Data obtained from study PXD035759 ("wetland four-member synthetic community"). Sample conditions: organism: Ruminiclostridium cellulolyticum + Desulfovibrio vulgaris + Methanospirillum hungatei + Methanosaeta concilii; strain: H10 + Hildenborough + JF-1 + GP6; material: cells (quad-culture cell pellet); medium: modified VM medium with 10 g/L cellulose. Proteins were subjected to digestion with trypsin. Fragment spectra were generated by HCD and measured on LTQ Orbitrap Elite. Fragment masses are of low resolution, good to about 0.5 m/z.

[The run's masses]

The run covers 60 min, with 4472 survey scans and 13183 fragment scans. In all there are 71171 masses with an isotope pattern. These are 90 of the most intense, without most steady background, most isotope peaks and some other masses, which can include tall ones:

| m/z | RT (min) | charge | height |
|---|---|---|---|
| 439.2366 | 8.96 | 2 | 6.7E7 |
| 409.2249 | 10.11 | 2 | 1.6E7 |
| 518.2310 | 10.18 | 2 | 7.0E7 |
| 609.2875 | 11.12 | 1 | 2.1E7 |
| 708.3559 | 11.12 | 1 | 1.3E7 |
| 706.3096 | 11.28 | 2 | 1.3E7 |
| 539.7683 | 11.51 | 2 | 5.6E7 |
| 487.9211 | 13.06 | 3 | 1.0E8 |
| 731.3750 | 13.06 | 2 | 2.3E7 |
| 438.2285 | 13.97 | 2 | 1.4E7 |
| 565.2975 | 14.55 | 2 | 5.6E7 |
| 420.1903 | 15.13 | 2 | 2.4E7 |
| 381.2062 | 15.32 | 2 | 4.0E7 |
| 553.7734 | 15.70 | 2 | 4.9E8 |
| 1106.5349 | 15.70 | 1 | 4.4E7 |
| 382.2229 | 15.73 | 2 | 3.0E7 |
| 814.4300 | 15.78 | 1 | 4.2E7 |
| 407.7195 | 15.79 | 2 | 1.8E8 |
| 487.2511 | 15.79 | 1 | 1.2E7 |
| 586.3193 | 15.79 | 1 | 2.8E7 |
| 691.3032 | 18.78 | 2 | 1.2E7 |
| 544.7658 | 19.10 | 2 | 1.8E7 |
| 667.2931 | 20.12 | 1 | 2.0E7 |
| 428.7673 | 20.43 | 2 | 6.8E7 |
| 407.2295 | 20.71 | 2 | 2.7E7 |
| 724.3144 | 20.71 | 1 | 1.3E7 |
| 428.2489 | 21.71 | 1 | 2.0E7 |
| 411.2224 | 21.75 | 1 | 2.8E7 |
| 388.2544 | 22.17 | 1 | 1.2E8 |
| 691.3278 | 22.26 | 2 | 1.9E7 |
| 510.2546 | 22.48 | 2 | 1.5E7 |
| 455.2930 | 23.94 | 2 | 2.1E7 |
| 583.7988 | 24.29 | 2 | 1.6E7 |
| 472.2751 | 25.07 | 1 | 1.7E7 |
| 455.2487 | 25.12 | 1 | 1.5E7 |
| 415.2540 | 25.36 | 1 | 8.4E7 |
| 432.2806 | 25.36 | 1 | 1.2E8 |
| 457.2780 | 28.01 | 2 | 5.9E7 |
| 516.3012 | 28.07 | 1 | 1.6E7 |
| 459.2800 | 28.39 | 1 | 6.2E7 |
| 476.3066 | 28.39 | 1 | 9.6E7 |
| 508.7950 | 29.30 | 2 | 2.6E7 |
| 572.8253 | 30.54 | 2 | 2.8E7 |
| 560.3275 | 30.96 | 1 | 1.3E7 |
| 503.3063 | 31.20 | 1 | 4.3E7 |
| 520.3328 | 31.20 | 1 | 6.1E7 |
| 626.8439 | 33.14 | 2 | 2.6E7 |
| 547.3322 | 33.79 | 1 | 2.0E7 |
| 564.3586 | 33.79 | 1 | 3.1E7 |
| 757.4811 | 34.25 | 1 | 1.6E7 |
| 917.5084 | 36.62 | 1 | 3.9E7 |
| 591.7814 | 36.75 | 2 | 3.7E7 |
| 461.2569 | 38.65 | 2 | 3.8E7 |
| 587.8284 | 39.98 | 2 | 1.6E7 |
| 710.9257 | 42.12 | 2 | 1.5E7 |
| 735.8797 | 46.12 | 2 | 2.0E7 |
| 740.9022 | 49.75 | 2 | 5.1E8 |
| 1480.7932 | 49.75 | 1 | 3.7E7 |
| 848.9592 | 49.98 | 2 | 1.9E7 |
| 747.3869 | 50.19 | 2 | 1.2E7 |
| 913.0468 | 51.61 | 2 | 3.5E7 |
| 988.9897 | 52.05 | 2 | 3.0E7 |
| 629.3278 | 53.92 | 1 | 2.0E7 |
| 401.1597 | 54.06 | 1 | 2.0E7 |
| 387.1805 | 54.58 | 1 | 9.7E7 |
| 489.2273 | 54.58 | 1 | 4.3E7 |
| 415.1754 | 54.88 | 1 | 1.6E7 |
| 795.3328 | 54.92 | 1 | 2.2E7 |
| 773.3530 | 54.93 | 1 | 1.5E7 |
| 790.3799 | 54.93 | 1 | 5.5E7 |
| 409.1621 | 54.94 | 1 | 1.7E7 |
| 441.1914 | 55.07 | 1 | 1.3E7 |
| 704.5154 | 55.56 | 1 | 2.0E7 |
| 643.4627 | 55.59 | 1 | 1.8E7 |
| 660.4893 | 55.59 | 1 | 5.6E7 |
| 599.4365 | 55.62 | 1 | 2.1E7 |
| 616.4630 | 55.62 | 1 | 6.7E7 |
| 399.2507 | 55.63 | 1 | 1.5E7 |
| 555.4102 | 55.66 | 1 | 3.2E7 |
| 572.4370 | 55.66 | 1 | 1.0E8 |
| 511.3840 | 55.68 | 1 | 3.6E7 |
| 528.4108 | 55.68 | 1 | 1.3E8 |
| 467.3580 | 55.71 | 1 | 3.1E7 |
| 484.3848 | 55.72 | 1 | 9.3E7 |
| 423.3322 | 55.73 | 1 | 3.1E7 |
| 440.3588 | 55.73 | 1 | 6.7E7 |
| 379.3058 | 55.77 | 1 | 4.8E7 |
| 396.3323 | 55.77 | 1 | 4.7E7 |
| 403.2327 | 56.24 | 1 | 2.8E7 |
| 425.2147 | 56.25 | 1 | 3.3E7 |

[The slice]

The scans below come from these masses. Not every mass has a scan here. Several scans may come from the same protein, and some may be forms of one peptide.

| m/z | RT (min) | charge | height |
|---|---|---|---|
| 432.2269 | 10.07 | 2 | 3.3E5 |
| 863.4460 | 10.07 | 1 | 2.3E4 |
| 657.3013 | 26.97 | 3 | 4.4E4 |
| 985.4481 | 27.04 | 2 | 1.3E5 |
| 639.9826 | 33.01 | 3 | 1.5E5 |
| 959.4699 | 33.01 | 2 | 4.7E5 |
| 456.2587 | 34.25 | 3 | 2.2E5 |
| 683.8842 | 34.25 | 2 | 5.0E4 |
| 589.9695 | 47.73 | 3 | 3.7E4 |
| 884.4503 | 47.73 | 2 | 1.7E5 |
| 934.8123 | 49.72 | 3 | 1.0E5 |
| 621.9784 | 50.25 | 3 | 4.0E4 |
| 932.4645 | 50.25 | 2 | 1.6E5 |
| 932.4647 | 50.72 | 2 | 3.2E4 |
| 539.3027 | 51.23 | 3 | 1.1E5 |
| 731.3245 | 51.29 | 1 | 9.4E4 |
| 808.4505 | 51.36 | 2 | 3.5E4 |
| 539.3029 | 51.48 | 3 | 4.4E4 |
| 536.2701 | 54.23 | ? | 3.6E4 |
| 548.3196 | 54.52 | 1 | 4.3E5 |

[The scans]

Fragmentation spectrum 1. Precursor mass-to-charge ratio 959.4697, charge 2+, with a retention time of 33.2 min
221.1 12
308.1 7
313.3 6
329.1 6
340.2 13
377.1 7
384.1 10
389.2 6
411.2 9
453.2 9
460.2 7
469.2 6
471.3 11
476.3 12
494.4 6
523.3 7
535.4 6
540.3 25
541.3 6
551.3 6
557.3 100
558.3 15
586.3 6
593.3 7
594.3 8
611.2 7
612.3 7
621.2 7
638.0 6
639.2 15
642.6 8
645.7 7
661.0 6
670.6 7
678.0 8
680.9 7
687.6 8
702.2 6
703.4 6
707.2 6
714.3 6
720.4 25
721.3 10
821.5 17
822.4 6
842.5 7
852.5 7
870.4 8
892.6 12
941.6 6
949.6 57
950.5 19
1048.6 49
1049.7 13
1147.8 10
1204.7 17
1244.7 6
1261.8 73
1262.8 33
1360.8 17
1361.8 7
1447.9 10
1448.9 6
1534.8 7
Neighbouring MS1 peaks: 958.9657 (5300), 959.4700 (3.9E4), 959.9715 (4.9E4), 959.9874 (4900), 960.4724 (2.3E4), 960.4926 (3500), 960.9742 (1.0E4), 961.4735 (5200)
Top candidate: YGYSSVGGVVGATYPNQAK
Estimated confidence: very strong
Interpreted peaks: 221.1 (b2), 384.1 (b3), 453.2 (b4-H2O), 460.2 (y4), 471.3 (b4), 540.3 (b5-H2O), 541.3 (b5-H2O isotope), 557.3 (y5), 558.3 (b5), 680.9 (y14++), 703.4 (y6-NH3), 714.3 (b7), 720.4 (y6), 721.3 (y6 isotope), 821.5 (y7), 822.4 (y7 isotope), 842.5 (a9), 852.5 (b9-H2O), 870.4 (b9), 892.6 (y8), 941.6 (a10), 949.6 (y9), 1048.6 (y10), 1049.7 (y10 isotope), 1147.8 (y11), 1204.7 (y12), 1244.7 (y13-NH3), 1261.8 (y13), 1262.8 (y13 isotope), 1360.8 (y14), 1447.9 (y15), 1448.9 (y15 isotope), 1534.8 (y16)

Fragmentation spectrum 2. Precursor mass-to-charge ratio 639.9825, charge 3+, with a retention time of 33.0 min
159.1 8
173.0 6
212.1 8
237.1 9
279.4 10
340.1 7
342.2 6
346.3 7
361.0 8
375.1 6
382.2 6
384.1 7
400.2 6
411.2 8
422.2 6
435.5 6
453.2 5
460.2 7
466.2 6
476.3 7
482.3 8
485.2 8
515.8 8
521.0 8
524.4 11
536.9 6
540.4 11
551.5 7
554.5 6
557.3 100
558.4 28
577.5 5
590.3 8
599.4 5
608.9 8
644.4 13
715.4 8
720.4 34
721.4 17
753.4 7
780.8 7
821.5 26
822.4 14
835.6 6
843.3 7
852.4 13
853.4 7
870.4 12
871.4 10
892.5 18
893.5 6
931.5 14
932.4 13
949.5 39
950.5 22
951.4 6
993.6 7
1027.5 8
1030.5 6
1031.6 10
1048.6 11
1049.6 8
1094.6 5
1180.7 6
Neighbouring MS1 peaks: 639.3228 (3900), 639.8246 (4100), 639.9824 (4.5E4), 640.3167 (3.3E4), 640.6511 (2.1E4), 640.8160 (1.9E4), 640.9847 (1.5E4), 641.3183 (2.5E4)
The same neutral mass as scan 1, in a different charge state and at about the same time. Recurring here: that scan's b9, y4, y5, y6, y7, y8, y9 and y10.
Top candidate: YGYSSVGGVVGATYPNQAK
Estimated confidence: very strong
Interpreted peaks: 279.4 (y5++), 346.3 (y3), 384.1 (b3), 453.2 (b4-H2O), 460.2 (y4), 466.2 (y9-H2O++), 476.3 (b10-H2O++), 485.2 (b10++), 515.8 (y10-H2O++), 557.3 (y5), 558.4 (y5 isotope), 715.4 (y15-H2O++), 720.4 (y6), 721.4 (y6 isotope), 753.4 (b8-H2O), 821.5 (y7), 822.4 (y7 isotope), 852.4 (b9-H2O), 853.4 (b9-H2O isotope), 870.4 (b9), 892.5 (y8), 893.5 (y8 isotope), 931.5 (y9-H2O), 949.5 (y9), 950.5 (y9 isotope), 1031.6 (y10-NH3), 1048.6 (y10), 1049.6 (y10 isotope)

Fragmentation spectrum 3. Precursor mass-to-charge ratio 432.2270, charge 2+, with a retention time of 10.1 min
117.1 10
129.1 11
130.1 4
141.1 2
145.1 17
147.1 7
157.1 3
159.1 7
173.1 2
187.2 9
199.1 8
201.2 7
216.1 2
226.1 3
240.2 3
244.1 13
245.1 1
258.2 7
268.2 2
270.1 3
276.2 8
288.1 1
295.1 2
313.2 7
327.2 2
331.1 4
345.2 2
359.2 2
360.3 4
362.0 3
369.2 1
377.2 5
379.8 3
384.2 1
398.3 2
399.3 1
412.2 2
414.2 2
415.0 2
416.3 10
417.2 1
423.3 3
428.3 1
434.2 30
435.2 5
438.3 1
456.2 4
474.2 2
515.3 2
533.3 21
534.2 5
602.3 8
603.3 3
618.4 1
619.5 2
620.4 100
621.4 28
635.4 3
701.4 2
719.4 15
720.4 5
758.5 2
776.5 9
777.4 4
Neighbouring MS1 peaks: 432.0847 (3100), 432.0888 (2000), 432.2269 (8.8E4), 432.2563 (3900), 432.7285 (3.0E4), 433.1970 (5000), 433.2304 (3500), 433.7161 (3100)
Top candidate: SGVSVGTEK
Estimated confidence: very strong
Interpreted peaks: 117.1 (a2), 129.1 (y1-H2O), 145.1 (b2), 147.1 (y1), 226.1 (b3-H2O), 244.1 (b3), 276.2 (y2), 313.2 (b4-H2O), 331.1 (b4), 359.2 (y3-H2O), 377.2 (y3), 416.3 (y4-H2O), 423.3 (precursor-H2O++), 434.2 (y4), 435.2 (y4 isotope), 515.3 (y5-H2O), 533.3 (y5), 534.2 (y5 isotope), 602.3 (y6-H2O), 620.4 (y6), 621.4 (y6 isotope), 719.4 (y7), 720.4 (y7 isotope), 776.5 (y8), 777.4 (y8 isotope)

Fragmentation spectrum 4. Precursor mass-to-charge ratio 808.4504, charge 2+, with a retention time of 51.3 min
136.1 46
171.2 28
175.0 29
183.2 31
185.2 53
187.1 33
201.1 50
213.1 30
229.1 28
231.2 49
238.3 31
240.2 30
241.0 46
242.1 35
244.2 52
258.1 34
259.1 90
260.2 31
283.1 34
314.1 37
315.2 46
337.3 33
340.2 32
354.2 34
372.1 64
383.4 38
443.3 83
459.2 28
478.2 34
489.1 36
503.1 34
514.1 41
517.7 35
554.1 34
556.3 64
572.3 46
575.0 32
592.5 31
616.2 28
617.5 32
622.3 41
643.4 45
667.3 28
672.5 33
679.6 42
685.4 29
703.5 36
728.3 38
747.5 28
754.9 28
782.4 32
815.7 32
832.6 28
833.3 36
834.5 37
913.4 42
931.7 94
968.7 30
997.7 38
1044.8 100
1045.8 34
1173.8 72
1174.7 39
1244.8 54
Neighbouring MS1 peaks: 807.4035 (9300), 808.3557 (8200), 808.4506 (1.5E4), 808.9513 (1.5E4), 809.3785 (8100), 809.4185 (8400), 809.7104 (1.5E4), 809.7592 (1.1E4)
Top candidate: EELAEIVEFLKAPK
Estimated confidence: very strong
Interpreted peaks: 231.2 (a2), 241.0 (b2-H2O), 244.2 (y2), 259.1 (b2), 315.2 (y3), 354.2 (b3-H2O), 372.1 (b3), 443.3 (y4 or b4), 556.3 (y5), 572.3 (b5), 667.3 (b6-H2O), 679.6 (y12++), 685.4 (b6), 703.5 (y6), 832.6 (y7), 913.4 (b8), 931.7 (y8), 1044.8 (y9), 1045.8 (y9 isotope), 1173.8 (y10), 1174.7 (y10 isotope), 1244.8 (y11)

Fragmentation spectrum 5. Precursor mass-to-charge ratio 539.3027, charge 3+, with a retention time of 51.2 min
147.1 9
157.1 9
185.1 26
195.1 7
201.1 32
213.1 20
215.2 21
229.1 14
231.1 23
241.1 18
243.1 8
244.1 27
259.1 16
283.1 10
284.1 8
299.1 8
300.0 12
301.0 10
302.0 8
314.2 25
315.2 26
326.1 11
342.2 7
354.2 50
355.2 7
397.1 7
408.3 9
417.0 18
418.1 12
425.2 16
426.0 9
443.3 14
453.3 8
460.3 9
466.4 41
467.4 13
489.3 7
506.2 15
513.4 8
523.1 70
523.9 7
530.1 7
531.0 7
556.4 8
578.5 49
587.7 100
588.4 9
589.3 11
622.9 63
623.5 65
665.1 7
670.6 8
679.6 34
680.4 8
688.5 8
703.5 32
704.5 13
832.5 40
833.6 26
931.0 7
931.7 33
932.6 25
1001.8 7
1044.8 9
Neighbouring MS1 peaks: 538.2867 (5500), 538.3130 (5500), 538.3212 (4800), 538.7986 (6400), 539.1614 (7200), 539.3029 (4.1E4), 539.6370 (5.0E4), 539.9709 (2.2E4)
Same neutral mass as scan 4, in a different charge state and at about the same time. Shared peaks include that scan's y2, y3, y5, y6, y7, y8, y9 and y12++.
Top candidate: EELAEIVEFLKAPK
Estimated confidence: very strong
Interpreted peaks: 147.1 (y1), 231.1 (a2), 241.1 (b2-H2O), 244.1 (y2), 259.1 (b2), 315.2 (y3), 354.2 (b3-H2O), 355.2 (b3-H2O isotope), 417.0 (y7++), 425.2 (b4-H2O), 443.3 (b4 or y4), 453.3 (y12+++), 466.4 (y8++), 523.1 (y9++), 556.4 (y5), 578.5 (b10-H2O++ or y10-H2O++), 587.7 (y10++ or b10++), 622.9 (y11++), 670.6 (y12-H2O++), 679.6 (y12++), 703.5 (y6), 704.5 (y6 isotope), 832.5 (y7), 833.6 (y7 isotope), 931.7 (y8), 932.6 (y8 isotope), 1044.8 (y9)

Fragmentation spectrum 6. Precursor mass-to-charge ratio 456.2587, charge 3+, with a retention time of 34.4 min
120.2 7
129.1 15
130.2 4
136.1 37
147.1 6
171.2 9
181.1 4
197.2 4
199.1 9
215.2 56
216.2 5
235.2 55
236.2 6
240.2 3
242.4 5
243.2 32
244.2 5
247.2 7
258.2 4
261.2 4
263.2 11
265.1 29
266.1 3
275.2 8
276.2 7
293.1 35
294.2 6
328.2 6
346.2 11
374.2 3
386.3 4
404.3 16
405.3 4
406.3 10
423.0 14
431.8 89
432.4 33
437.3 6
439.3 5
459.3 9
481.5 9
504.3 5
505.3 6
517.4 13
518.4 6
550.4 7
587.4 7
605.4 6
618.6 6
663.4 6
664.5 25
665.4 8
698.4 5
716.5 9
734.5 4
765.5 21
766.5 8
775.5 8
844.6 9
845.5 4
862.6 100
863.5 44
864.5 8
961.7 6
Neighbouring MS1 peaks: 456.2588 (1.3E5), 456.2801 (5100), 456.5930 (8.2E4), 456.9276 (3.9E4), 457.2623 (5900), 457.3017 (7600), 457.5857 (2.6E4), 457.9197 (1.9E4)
Top candidate: IEYVPTFIKEK
Estimated confidence: very strong
Interpreted peaks: 120.2 (Imm-F), 129.1 (y1-H2O), 136.1 (Imm-Y), 147.1 (y1), 215.2 (a2), 243.2 (b2), 258.2 (y2-H2O), 386.3 (y3-H2O), 404.3 (y3), 405.3 (y3 isotope), 406.3 (b3), 423.0 (y7-H2O++), 431.8 (y7++), 481.5 (y8++), 505.3 (b4), 517.4 (y4), 518.4 (y4 isotope), 664.5 (y5), 665.4 (y5 isotope), 765.5 (y6), 766.5 (y6 isotope), 844.6 (y7-H2O), 862.6 (y7), 863.5 (y7 isotope), 961.7 (y8)

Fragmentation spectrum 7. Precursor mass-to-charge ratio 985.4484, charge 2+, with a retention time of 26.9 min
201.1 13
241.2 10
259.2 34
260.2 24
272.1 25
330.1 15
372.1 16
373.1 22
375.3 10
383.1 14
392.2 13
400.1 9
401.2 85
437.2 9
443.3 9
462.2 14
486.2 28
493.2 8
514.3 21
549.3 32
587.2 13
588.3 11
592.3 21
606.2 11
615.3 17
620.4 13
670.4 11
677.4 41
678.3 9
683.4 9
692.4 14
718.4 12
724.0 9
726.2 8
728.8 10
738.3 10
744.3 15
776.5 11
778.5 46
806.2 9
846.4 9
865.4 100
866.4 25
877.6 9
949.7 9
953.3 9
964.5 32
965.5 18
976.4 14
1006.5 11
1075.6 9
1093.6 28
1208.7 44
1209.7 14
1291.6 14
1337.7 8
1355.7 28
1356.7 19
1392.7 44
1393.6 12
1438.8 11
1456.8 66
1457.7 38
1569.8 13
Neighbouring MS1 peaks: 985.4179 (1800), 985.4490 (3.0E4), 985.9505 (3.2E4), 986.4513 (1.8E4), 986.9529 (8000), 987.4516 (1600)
Top candidate: AAEEITM(+15.99)DEVSTGASSDLK
Estimated confidence: very strong
Interpreted peaks: 260.2 (y2), 272.1 (b3), 373.1 (a4), 375.3 (y3), 383.1 (b4-H2O), 401.2 (b4), 462.2 (y4), 486.2 (a5), 514.3 (b5), 549.3 (y5), 615.3 (b6), 620.4 (y6), 677.4 (y7), 678.3 (y7 isotope), 728.8 (y14++), 744.3 (b7-H2O), 778.5 (y8), 865.4 (y9), 866.4 (y9 isotope), 964.5 (y10), 965.5 (y10 isotope), 976.4 (precursor-H2O++), 1006.5 (b9), 1093.6 (y11), 1208.7 (y12), 1209.7 (y12 isotope), 1355.7 (y13), 1356.7 (y13 isotope), 1456.8 (y14), 1457.7 (y14 isotope), 1569.8 (y15)

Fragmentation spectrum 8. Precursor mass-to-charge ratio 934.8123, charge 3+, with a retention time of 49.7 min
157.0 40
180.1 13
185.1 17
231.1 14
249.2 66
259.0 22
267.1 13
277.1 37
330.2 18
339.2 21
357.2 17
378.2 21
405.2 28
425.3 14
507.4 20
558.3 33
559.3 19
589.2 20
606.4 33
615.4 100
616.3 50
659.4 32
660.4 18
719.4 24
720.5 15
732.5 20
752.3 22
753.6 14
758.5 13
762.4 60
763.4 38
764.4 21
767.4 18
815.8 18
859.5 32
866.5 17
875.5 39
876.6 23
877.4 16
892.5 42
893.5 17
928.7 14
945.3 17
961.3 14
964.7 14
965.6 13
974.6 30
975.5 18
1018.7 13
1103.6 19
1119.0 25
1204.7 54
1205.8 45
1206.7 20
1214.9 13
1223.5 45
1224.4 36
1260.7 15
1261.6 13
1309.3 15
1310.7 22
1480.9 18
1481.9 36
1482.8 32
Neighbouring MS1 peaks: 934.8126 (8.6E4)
Top candidate: unassigned

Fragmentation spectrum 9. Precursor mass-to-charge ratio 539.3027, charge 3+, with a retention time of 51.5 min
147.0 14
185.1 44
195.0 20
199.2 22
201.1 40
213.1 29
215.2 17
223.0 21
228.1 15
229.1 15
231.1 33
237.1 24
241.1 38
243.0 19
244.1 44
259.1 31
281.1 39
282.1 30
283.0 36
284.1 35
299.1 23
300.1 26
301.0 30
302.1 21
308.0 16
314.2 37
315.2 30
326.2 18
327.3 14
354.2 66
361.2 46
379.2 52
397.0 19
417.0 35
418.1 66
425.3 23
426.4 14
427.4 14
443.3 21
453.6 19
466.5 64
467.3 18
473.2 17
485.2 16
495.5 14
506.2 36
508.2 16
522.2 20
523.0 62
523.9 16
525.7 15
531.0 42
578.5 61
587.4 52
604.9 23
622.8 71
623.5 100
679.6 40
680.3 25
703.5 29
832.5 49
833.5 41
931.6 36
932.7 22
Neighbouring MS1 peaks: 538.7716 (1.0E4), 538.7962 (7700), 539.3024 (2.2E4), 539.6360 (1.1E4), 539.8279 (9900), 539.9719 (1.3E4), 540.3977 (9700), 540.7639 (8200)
The same precursor as scan 5 and at about the same time. Shared peaks include scan 5's y7, y7++, y8, y8++, y9++, y11++, y12++ and y12+++.
Top candidate: EELAEIVEFLKAPK
Estimated confidence: very strong
Interpreted peaks: 147.0 (y1), 231.1 (a2), 244.1 (y2), 259.1 (b2), 417.0 (y7++), 425.3 (y4-H2O or b4-H2O), 443.3 (y4 or b4), 453.6 (y12+++), 466.5 (y8++), 523.0 (y9++), 531.0 (b9++), 578.5 (b10-H2O++ or y10-H2O++), 587.4 (y10++ or b10++), 622.8 (y11++), 679.6 (y12++), 703.5 (y6), 832.5 (y7), 931.6 (y8), 932.7 (y8 isotope)

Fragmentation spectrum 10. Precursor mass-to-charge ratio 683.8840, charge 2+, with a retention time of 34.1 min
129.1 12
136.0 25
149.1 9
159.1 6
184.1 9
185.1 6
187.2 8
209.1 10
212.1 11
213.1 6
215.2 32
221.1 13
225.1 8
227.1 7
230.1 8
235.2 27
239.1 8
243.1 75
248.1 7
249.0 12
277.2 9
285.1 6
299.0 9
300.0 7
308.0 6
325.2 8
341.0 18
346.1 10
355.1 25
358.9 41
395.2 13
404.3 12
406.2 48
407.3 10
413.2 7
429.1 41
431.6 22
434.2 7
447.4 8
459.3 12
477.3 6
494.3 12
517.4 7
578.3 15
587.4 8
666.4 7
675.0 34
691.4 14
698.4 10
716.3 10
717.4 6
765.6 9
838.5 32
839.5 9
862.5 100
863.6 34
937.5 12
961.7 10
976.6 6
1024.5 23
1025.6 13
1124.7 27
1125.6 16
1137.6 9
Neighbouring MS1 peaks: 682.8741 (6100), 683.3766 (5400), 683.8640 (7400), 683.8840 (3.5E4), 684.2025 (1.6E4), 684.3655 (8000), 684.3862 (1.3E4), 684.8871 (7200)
The same neutral mass as scan 6, at another charge and at about the same time. Shared peaks include scan 6's b2, b3, y3, y4, y6, y7 and y8.
Top candidate: IEYVPTFIKEK
Estimated confidence: very strong
Interpreted peaks: 129.1 (y1-H2O), 136.0 (Imm-Y), 215.2 (a2), 225.1 (b2-H2O), 243.1 (b2), 404.3 (y3), 406.2 (b3), 407.3 (b3 isotope), 477.3 (a4), 517.4 (y4), 675.0 (precursor-H2O++), 765.6 (y6), 862.5 (y7), 863.6 (y7 isotope), 961.7 (y8), 1124.7 (y9), 1125.6 (y9 isotope)

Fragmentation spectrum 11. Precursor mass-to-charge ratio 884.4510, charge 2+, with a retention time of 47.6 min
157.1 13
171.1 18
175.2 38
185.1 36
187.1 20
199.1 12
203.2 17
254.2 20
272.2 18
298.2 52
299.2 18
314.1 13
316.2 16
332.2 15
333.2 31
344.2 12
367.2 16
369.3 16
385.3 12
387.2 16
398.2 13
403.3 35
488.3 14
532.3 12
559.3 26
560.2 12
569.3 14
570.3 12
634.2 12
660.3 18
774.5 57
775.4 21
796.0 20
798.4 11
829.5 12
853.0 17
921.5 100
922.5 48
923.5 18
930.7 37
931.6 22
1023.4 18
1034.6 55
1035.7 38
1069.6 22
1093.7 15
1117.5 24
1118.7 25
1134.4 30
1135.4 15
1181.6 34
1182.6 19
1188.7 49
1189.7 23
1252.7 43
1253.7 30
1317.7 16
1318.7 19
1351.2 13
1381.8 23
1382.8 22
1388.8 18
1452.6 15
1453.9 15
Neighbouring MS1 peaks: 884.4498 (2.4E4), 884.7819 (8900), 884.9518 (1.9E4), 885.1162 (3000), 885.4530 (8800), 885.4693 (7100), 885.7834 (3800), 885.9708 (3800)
Top candidate: TTLAEAM(+15.99)LFNTGVLDR
Estimated confidence: very strong
Interpreted peaks: 157.1 (y1-H2O), 175.2 (y1 or a2), 185.1 (b2-H2O), 203.2 (b2), 272.2 (y2-H2O), 298.2 (b3-H2O), 316.2 (b3), 369.3 (b4-H2O), 385.3 (y3-H2O), 387.2 (b4), 403.3 (y3), 488.3 (a5), 559.3 (y5), 560.2 (y5 isotope), 569.3 (b6-H2O), 660.3 (y6), 774.5 (y7), 775.4 (y7 isotope), 829.5 (b8-H2O), 921.5 (y8), 922.5 (y8 isotope), 1034.6 (y9), 1035.7 (y9 isotope), 1181.6 (y10), 1182.6 (y10 isotope), 1252.7 (y11), 1253.7 (y11 isotope), 1381.8 (y12), 1382.8 (y12 isotope), 1452.6 (y13)

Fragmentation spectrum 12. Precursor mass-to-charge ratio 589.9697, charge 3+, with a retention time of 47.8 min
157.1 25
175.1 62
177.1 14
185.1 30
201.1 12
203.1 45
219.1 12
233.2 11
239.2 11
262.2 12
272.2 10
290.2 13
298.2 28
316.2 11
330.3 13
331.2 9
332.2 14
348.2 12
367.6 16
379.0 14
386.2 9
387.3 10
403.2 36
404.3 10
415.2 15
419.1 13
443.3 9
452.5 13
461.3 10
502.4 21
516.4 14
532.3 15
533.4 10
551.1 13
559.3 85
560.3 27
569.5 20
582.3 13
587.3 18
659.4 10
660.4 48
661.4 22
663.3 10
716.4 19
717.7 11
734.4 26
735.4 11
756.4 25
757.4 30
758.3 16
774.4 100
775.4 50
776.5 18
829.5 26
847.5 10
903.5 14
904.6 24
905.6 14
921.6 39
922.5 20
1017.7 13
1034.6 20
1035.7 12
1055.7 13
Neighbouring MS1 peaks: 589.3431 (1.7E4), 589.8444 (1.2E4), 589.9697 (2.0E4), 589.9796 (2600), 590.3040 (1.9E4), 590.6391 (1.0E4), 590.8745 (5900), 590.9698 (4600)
Same neutral mass as scan 11, in a different charge state and at about the same time. Recurring here: that scan's b3, b4, y3, y5, y6, y7, y8 and y9.
Top candidate: TTLAEAM(+15.99)LFNTGVLDR
Estimated confidence: very strong
Interpreted peaks: 157.1 (y1-H2O), 175.1 (y1), 185.1 (b2-H2O), 203.1 (b2), 272.2 (y2-H2O), 290.2 (y2), 298.2 (b3-H2O), 316.2 (b3), 386.2 (y3-NH3), 387.3 (b4), 403.2 (y3), 404.3 (y3 isotope), 415.2 (b8-H2O++), 461.3 (y8++), 502.4 (y4), 516.4 (b5), 559.3 (y5), 560.3 (y5 isotope), 587.3 (b6), 660.4 (y6), 661.4 (y6 isotope), 716.4 (b7-H2O), 734.4 (b7), 735.4 (b7 isotope), 756.4 (y7-H2O), 757.4 (y7-NH3), 758.3 (y7-NH3 isotope), 774.4 (y7), 775.4 (y7 isotope), 847.5 (b8), 921.6 (y8), 922.5 (y8 isotope), 1034.6 (y9), 1035.7 (y9 isotope)

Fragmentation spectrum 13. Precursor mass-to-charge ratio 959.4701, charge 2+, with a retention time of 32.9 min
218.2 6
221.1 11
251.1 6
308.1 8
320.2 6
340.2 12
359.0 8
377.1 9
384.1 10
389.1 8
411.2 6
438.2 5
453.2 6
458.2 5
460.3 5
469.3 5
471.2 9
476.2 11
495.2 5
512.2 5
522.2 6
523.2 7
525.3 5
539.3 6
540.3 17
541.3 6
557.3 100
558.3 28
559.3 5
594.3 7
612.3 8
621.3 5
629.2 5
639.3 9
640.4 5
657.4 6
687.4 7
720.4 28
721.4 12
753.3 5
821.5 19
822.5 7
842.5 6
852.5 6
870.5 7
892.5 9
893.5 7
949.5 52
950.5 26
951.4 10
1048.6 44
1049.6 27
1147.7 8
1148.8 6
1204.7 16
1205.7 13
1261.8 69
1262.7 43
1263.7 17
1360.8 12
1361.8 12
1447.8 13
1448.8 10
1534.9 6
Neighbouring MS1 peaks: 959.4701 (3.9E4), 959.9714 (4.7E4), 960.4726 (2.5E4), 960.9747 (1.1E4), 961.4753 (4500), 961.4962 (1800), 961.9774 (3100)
Same neutral mass as scan 2, in a different charge state and at about the same time. The peaks in common include scan 2's b9, y4, y5, y6, y7, y8, y9 and y10.
Top candidate: YGYSSVGGVVGATYPNQAK
Estimated confidence: very strong
Interpreted peaks: 218.2 (y2), 221.1 (b2), 384.1 (b3), 453.2 (b4-H2O), 460.3 (y4), 471.2 (b4), 539.3 (y5-H2O), 540.3 (b5-H2O or y5-NH3), 557.3 (y5), 558.3 (b5), 559.3 (b5 isotope), 629.2 (a6), 639.3 (b6-H2O), 657.4 (b6), 720.4 (y6), 721.4 (y6 isotope), 753.3 (b8-H2O), 821.5 (y7), 822.5 (y7 isotope), 842.5 (a9), 852.5 (b9-H2O), 870.5 (b9), 892.5 (y8), 893.5 (y8 isotope), 949.5 (y9), 1048.6 (y10), 1049.6 (y10 isotope), 1147.7 (y11), 1148.8 (y11 isotope), 1204.7 (y12), 1205.7 (y12 isotope), 1261.8 (y13), 1262.7 (y13 isotope), 1360.8 (y14), 1447.8 (y15), 1448.8 (y15 isotope), 1534.9 (y16)

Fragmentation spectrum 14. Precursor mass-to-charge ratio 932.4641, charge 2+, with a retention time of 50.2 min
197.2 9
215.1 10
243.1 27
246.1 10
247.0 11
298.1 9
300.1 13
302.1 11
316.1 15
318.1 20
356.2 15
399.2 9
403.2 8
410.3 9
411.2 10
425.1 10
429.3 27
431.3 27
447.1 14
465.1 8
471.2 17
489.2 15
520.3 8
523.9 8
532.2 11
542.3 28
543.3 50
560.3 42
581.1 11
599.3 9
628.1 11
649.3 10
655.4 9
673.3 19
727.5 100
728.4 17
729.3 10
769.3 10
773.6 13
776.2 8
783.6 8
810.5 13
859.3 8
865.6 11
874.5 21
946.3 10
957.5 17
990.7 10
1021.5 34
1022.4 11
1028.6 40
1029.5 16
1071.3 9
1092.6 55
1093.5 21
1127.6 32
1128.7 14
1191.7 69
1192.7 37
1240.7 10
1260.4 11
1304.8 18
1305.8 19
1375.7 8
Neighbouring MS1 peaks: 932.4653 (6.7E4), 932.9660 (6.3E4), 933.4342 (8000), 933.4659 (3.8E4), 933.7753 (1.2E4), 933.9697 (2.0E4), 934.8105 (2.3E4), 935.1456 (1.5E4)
Top candidate: ELMDAIVAFM(+15.99)PSPEAVK
Estimated confidence: very strong
Interpreted peaks: 215.1 (a2), 243.1 (b2), 246.1 (y2), 356.2 (b3-H2O), 429.3 (y4-NH3), 471.2 (b4-H2O), 489.2 (b4), 532.2 (a5), 542.3 (b5-H2O), 543.3 (y5), 560.3 (b5), 655.4 (b6-H2O), 673.3 (b6), 727.5 (y7), 728.4 (y7 isotope), 874.5 (y8), 1021.5 (y9), 1022.4 (y9 isotope), 1092.6 (y10), 1093.5 (y10 isotope), 1191.7 (y11), 1192.7 (y11 isotope), 1304.8 (y12), 1375.7 (y13)

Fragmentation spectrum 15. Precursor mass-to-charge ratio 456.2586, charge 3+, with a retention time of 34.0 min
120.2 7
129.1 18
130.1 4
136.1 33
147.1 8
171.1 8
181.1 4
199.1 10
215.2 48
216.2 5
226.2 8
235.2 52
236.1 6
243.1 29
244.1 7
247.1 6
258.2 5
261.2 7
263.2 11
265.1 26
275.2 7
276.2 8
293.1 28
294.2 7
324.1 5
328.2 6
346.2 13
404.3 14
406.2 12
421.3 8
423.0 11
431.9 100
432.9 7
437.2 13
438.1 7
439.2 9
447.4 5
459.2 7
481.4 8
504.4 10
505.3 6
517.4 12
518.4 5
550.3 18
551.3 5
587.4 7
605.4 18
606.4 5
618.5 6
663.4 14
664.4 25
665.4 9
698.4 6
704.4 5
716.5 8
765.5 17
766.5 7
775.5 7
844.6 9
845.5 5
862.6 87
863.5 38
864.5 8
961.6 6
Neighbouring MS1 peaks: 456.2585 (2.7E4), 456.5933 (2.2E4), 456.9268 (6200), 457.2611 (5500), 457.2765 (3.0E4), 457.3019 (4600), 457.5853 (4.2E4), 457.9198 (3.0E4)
The same precursor as scan 6 and at about the same time. The peaks in common include that scan's y3, y4, y5, y6, y7, y7++, y8 and y8++.
Top candidate: IEYVPTFIKEK
Estimated confidence: very strong
Interpreted peaks: 120.2 (Imm-F), 129.1 (y1-H2O), 136.1 (Imm-Y), 147.1 (y1), 215.2 (a2), 243.1 (b2), 258.2 (y2-H2O), 276.2 (y2), 404.3 (y3), 406.2 (b3), 423.0 (y7-H2O++), 431.9 (y7++), 481.4 (y8++), 517.4 (y4), 518.4 (y4 isotope), 664.4 (y5), 665.4 (y5 isotope), 765.5 (y6), 766.5 (y6 isotope), 844.6 (y7-H2O), 862.6 (y7), 863.5 (y7 isotope), 961.6 (y8)

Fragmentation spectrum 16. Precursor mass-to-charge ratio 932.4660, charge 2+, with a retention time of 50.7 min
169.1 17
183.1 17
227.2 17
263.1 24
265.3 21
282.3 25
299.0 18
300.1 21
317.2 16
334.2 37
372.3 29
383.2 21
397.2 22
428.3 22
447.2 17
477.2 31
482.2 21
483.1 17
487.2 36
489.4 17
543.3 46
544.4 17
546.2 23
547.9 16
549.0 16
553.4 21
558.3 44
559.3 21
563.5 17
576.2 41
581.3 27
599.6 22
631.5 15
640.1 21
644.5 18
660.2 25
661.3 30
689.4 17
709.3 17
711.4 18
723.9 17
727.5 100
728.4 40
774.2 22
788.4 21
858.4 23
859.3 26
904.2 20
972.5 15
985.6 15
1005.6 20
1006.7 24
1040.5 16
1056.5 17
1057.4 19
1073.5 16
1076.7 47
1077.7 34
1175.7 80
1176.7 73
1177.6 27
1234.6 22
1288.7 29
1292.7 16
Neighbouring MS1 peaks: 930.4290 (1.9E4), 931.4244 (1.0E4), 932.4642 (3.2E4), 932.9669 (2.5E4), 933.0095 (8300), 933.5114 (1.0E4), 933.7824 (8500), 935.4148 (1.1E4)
Top candidate: ELM(+15.99)DAIVAFMPSPEAVK
Estimated confidence: very strong
Interpreted peaks: 317.2 (y3), 372.3 (b3-H2O), 428.3 (y4-H2O), 477.2 (a4), 487.2 (b4-H2O), 543.3 (y5), 544.4 (y5 isotope), 558.3 (b5-H2O), 559.3 (b5-H2O isotope), 576.2 (b5), 689.4 (b6), 727.5 (y7), 728.4 (y7 isotope), 788.4 (b7), 858.4 (y8), 1005.6 (y9), 1076.7 (y10), 1077.7 (y10 isotope), 1175.7 (y11), 1176.7 (y11 isotope), 1234.6 (b11), 1288.7 (y12)

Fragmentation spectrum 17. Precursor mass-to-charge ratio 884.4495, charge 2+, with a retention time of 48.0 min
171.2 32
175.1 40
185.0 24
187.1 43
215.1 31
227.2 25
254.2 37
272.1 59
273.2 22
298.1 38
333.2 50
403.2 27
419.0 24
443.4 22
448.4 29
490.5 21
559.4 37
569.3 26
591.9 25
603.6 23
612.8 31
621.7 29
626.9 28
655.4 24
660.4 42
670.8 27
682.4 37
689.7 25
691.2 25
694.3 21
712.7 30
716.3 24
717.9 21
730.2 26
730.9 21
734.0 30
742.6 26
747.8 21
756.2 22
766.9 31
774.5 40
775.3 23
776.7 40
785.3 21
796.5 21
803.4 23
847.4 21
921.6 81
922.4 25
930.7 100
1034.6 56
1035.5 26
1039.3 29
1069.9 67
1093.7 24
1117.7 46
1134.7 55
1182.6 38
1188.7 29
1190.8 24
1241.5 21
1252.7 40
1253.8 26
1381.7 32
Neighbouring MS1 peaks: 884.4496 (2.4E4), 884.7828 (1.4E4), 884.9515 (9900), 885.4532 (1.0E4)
The same neutral mass as scan 12, in a different charge state and at about the same time. Recurring here: scan 12's b8, y3, y5, y6, y7, y8 and y9.
Top candidate: TTLAEAM(+15.99)LFNTGVLDR
Estimated confidence: very strong
Interpreted peaks: 175.1 (y1 or a2), 185.0 (b2-H2O), 298.1 (b3-H2O), 403.2 (y3), 559.4 (y5), 569.3 (b6-H2O), 626.9 (y11++), 660.4 (y6), 716.3 (b7-H2O), 717.9 (y13-H2O++), 774.5 (y7), 775.3 (y7 isotope), 847.4 (b8), 921.6 (y8), 1034.6 (y9), 1035.5 (y9 isotope), 1252.7 (y11), 1253.8 (y11 isotope), 1381.7 (y12)

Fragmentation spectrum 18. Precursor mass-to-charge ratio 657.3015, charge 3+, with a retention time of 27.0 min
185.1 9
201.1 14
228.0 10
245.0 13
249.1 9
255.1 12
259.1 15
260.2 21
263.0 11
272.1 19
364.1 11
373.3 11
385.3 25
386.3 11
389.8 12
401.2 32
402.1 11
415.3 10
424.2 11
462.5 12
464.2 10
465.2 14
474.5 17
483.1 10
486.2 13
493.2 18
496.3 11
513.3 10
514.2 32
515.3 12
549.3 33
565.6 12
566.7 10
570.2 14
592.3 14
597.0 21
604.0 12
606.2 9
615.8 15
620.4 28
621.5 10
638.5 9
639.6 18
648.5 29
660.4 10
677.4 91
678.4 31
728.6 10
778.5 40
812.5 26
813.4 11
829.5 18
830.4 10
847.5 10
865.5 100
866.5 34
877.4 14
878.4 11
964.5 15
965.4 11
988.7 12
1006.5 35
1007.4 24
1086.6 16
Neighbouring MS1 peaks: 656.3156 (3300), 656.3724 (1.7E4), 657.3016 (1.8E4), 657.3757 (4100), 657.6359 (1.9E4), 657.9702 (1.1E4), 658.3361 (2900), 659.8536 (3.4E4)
Same neutral mass as scan 7, in a different charge state and at about the same time. The peaks in common include scan 7's b9, y2, y5, y6, y7, y8, y9 and y10.
Top candidate: AAEEITM(+15.99)DEVSTGASSDLK
Estimated confidence: very strong
Interpreted peaks: 260.2 (y2), 272.1 (b3), 389.8 (y8++), 401.2 (b4), 402.1 (b4 isotope), 514.2 (b5), 515.3 (b5 isotope), 549.3 (y5), 597.0 (b11++), 620.4 (y6), 621.5 (y6 isotope), 638.5 (b12-H2O++), 677.4 (y7), 778.5 (y8), 865.5 (y9), 866.5 (y9 isotope), 877.4 (b8), 964.5 (y10), 965.4 (y10 isotope), 1006.5 (b9), 1007.4 (b9 isotope)

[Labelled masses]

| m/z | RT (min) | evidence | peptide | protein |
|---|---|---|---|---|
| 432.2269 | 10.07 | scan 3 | SGVSVGTEK | Elongation factor G (B8I873) |
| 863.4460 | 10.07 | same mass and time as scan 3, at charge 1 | SGVSVGTEK | Elongation factor G (B8I873) |
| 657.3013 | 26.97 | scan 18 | AAEEITM(+15.99)DEVSTGASSDLK | ftsH |
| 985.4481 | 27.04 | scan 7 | AAEEITM(+15.99)DEVSTGASSDLK | ftsH |
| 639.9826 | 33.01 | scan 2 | YGYSSVGGVVGATYPNQAK | pyrF |
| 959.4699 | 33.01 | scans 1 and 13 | YGYSSVGGVVGATYPNQAK | pyrF |
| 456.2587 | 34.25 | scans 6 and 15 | IEYVPTFIKEK | pyrF |
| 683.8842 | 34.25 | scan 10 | IEYVPTFIKEK | pyrF |
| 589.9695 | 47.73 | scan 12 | TTLAEAM(+15.99)LFNTGVLDR | Elongation factor G (B8I873) |
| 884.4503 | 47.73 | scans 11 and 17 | TTLAEAM(+15.99)LFNTGVLDR | Elongation factor G (B8I873) |
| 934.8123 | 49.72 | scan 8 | unknown | - |
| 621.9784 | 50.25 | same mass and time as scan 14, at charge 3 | ELMDAIVAFM(+15.99)PSPEAVK | Elongation factor G (B8I873) |
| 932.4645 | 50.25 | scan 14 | ELMDAIVAFM(+15.99)PSPEAVK | Elongation factor G (B8I873) |
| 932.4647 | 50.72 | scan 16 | ELM(+15.99)DAIVAFMPSPEAVK | Elongation factor G (B8I873) |
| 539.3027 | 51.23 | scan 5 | EELAEIVEFLKAPK | ftsH |
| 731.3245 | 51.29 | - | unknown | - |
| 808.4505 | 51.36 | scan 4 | EELAEIVEFLKAPK | ftsH |
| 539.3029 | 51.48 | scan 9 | EELAEIVEFLKAPK | ftsH |
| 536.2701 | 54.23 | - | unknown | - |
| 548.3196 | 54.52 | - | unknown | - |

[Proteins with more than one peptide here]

- Scans 1, 2, 6, 10, 13 and 15: 2 peptides of Orotidine 5'-phosphate decarboxylase (pyrF, B8I771). These scans cover residues 25-35 and 210-228 of its 312 residues.
- Scans 3, 11, 12, 14, 16 and 17: 3 peptides of Elongation factor G (Ccel_2879, B8I873). These scans cover residues 23-38, 109-117 and 265-281 of its 694 residues.
- Scans 4, 5, 7, 9 and 18: 2 peptides of ATP-dependent zinc metalloprotease FtsH (ftsH, B8I4B9). These scans cover residues 174-187 and 486-504 of its 619 residues.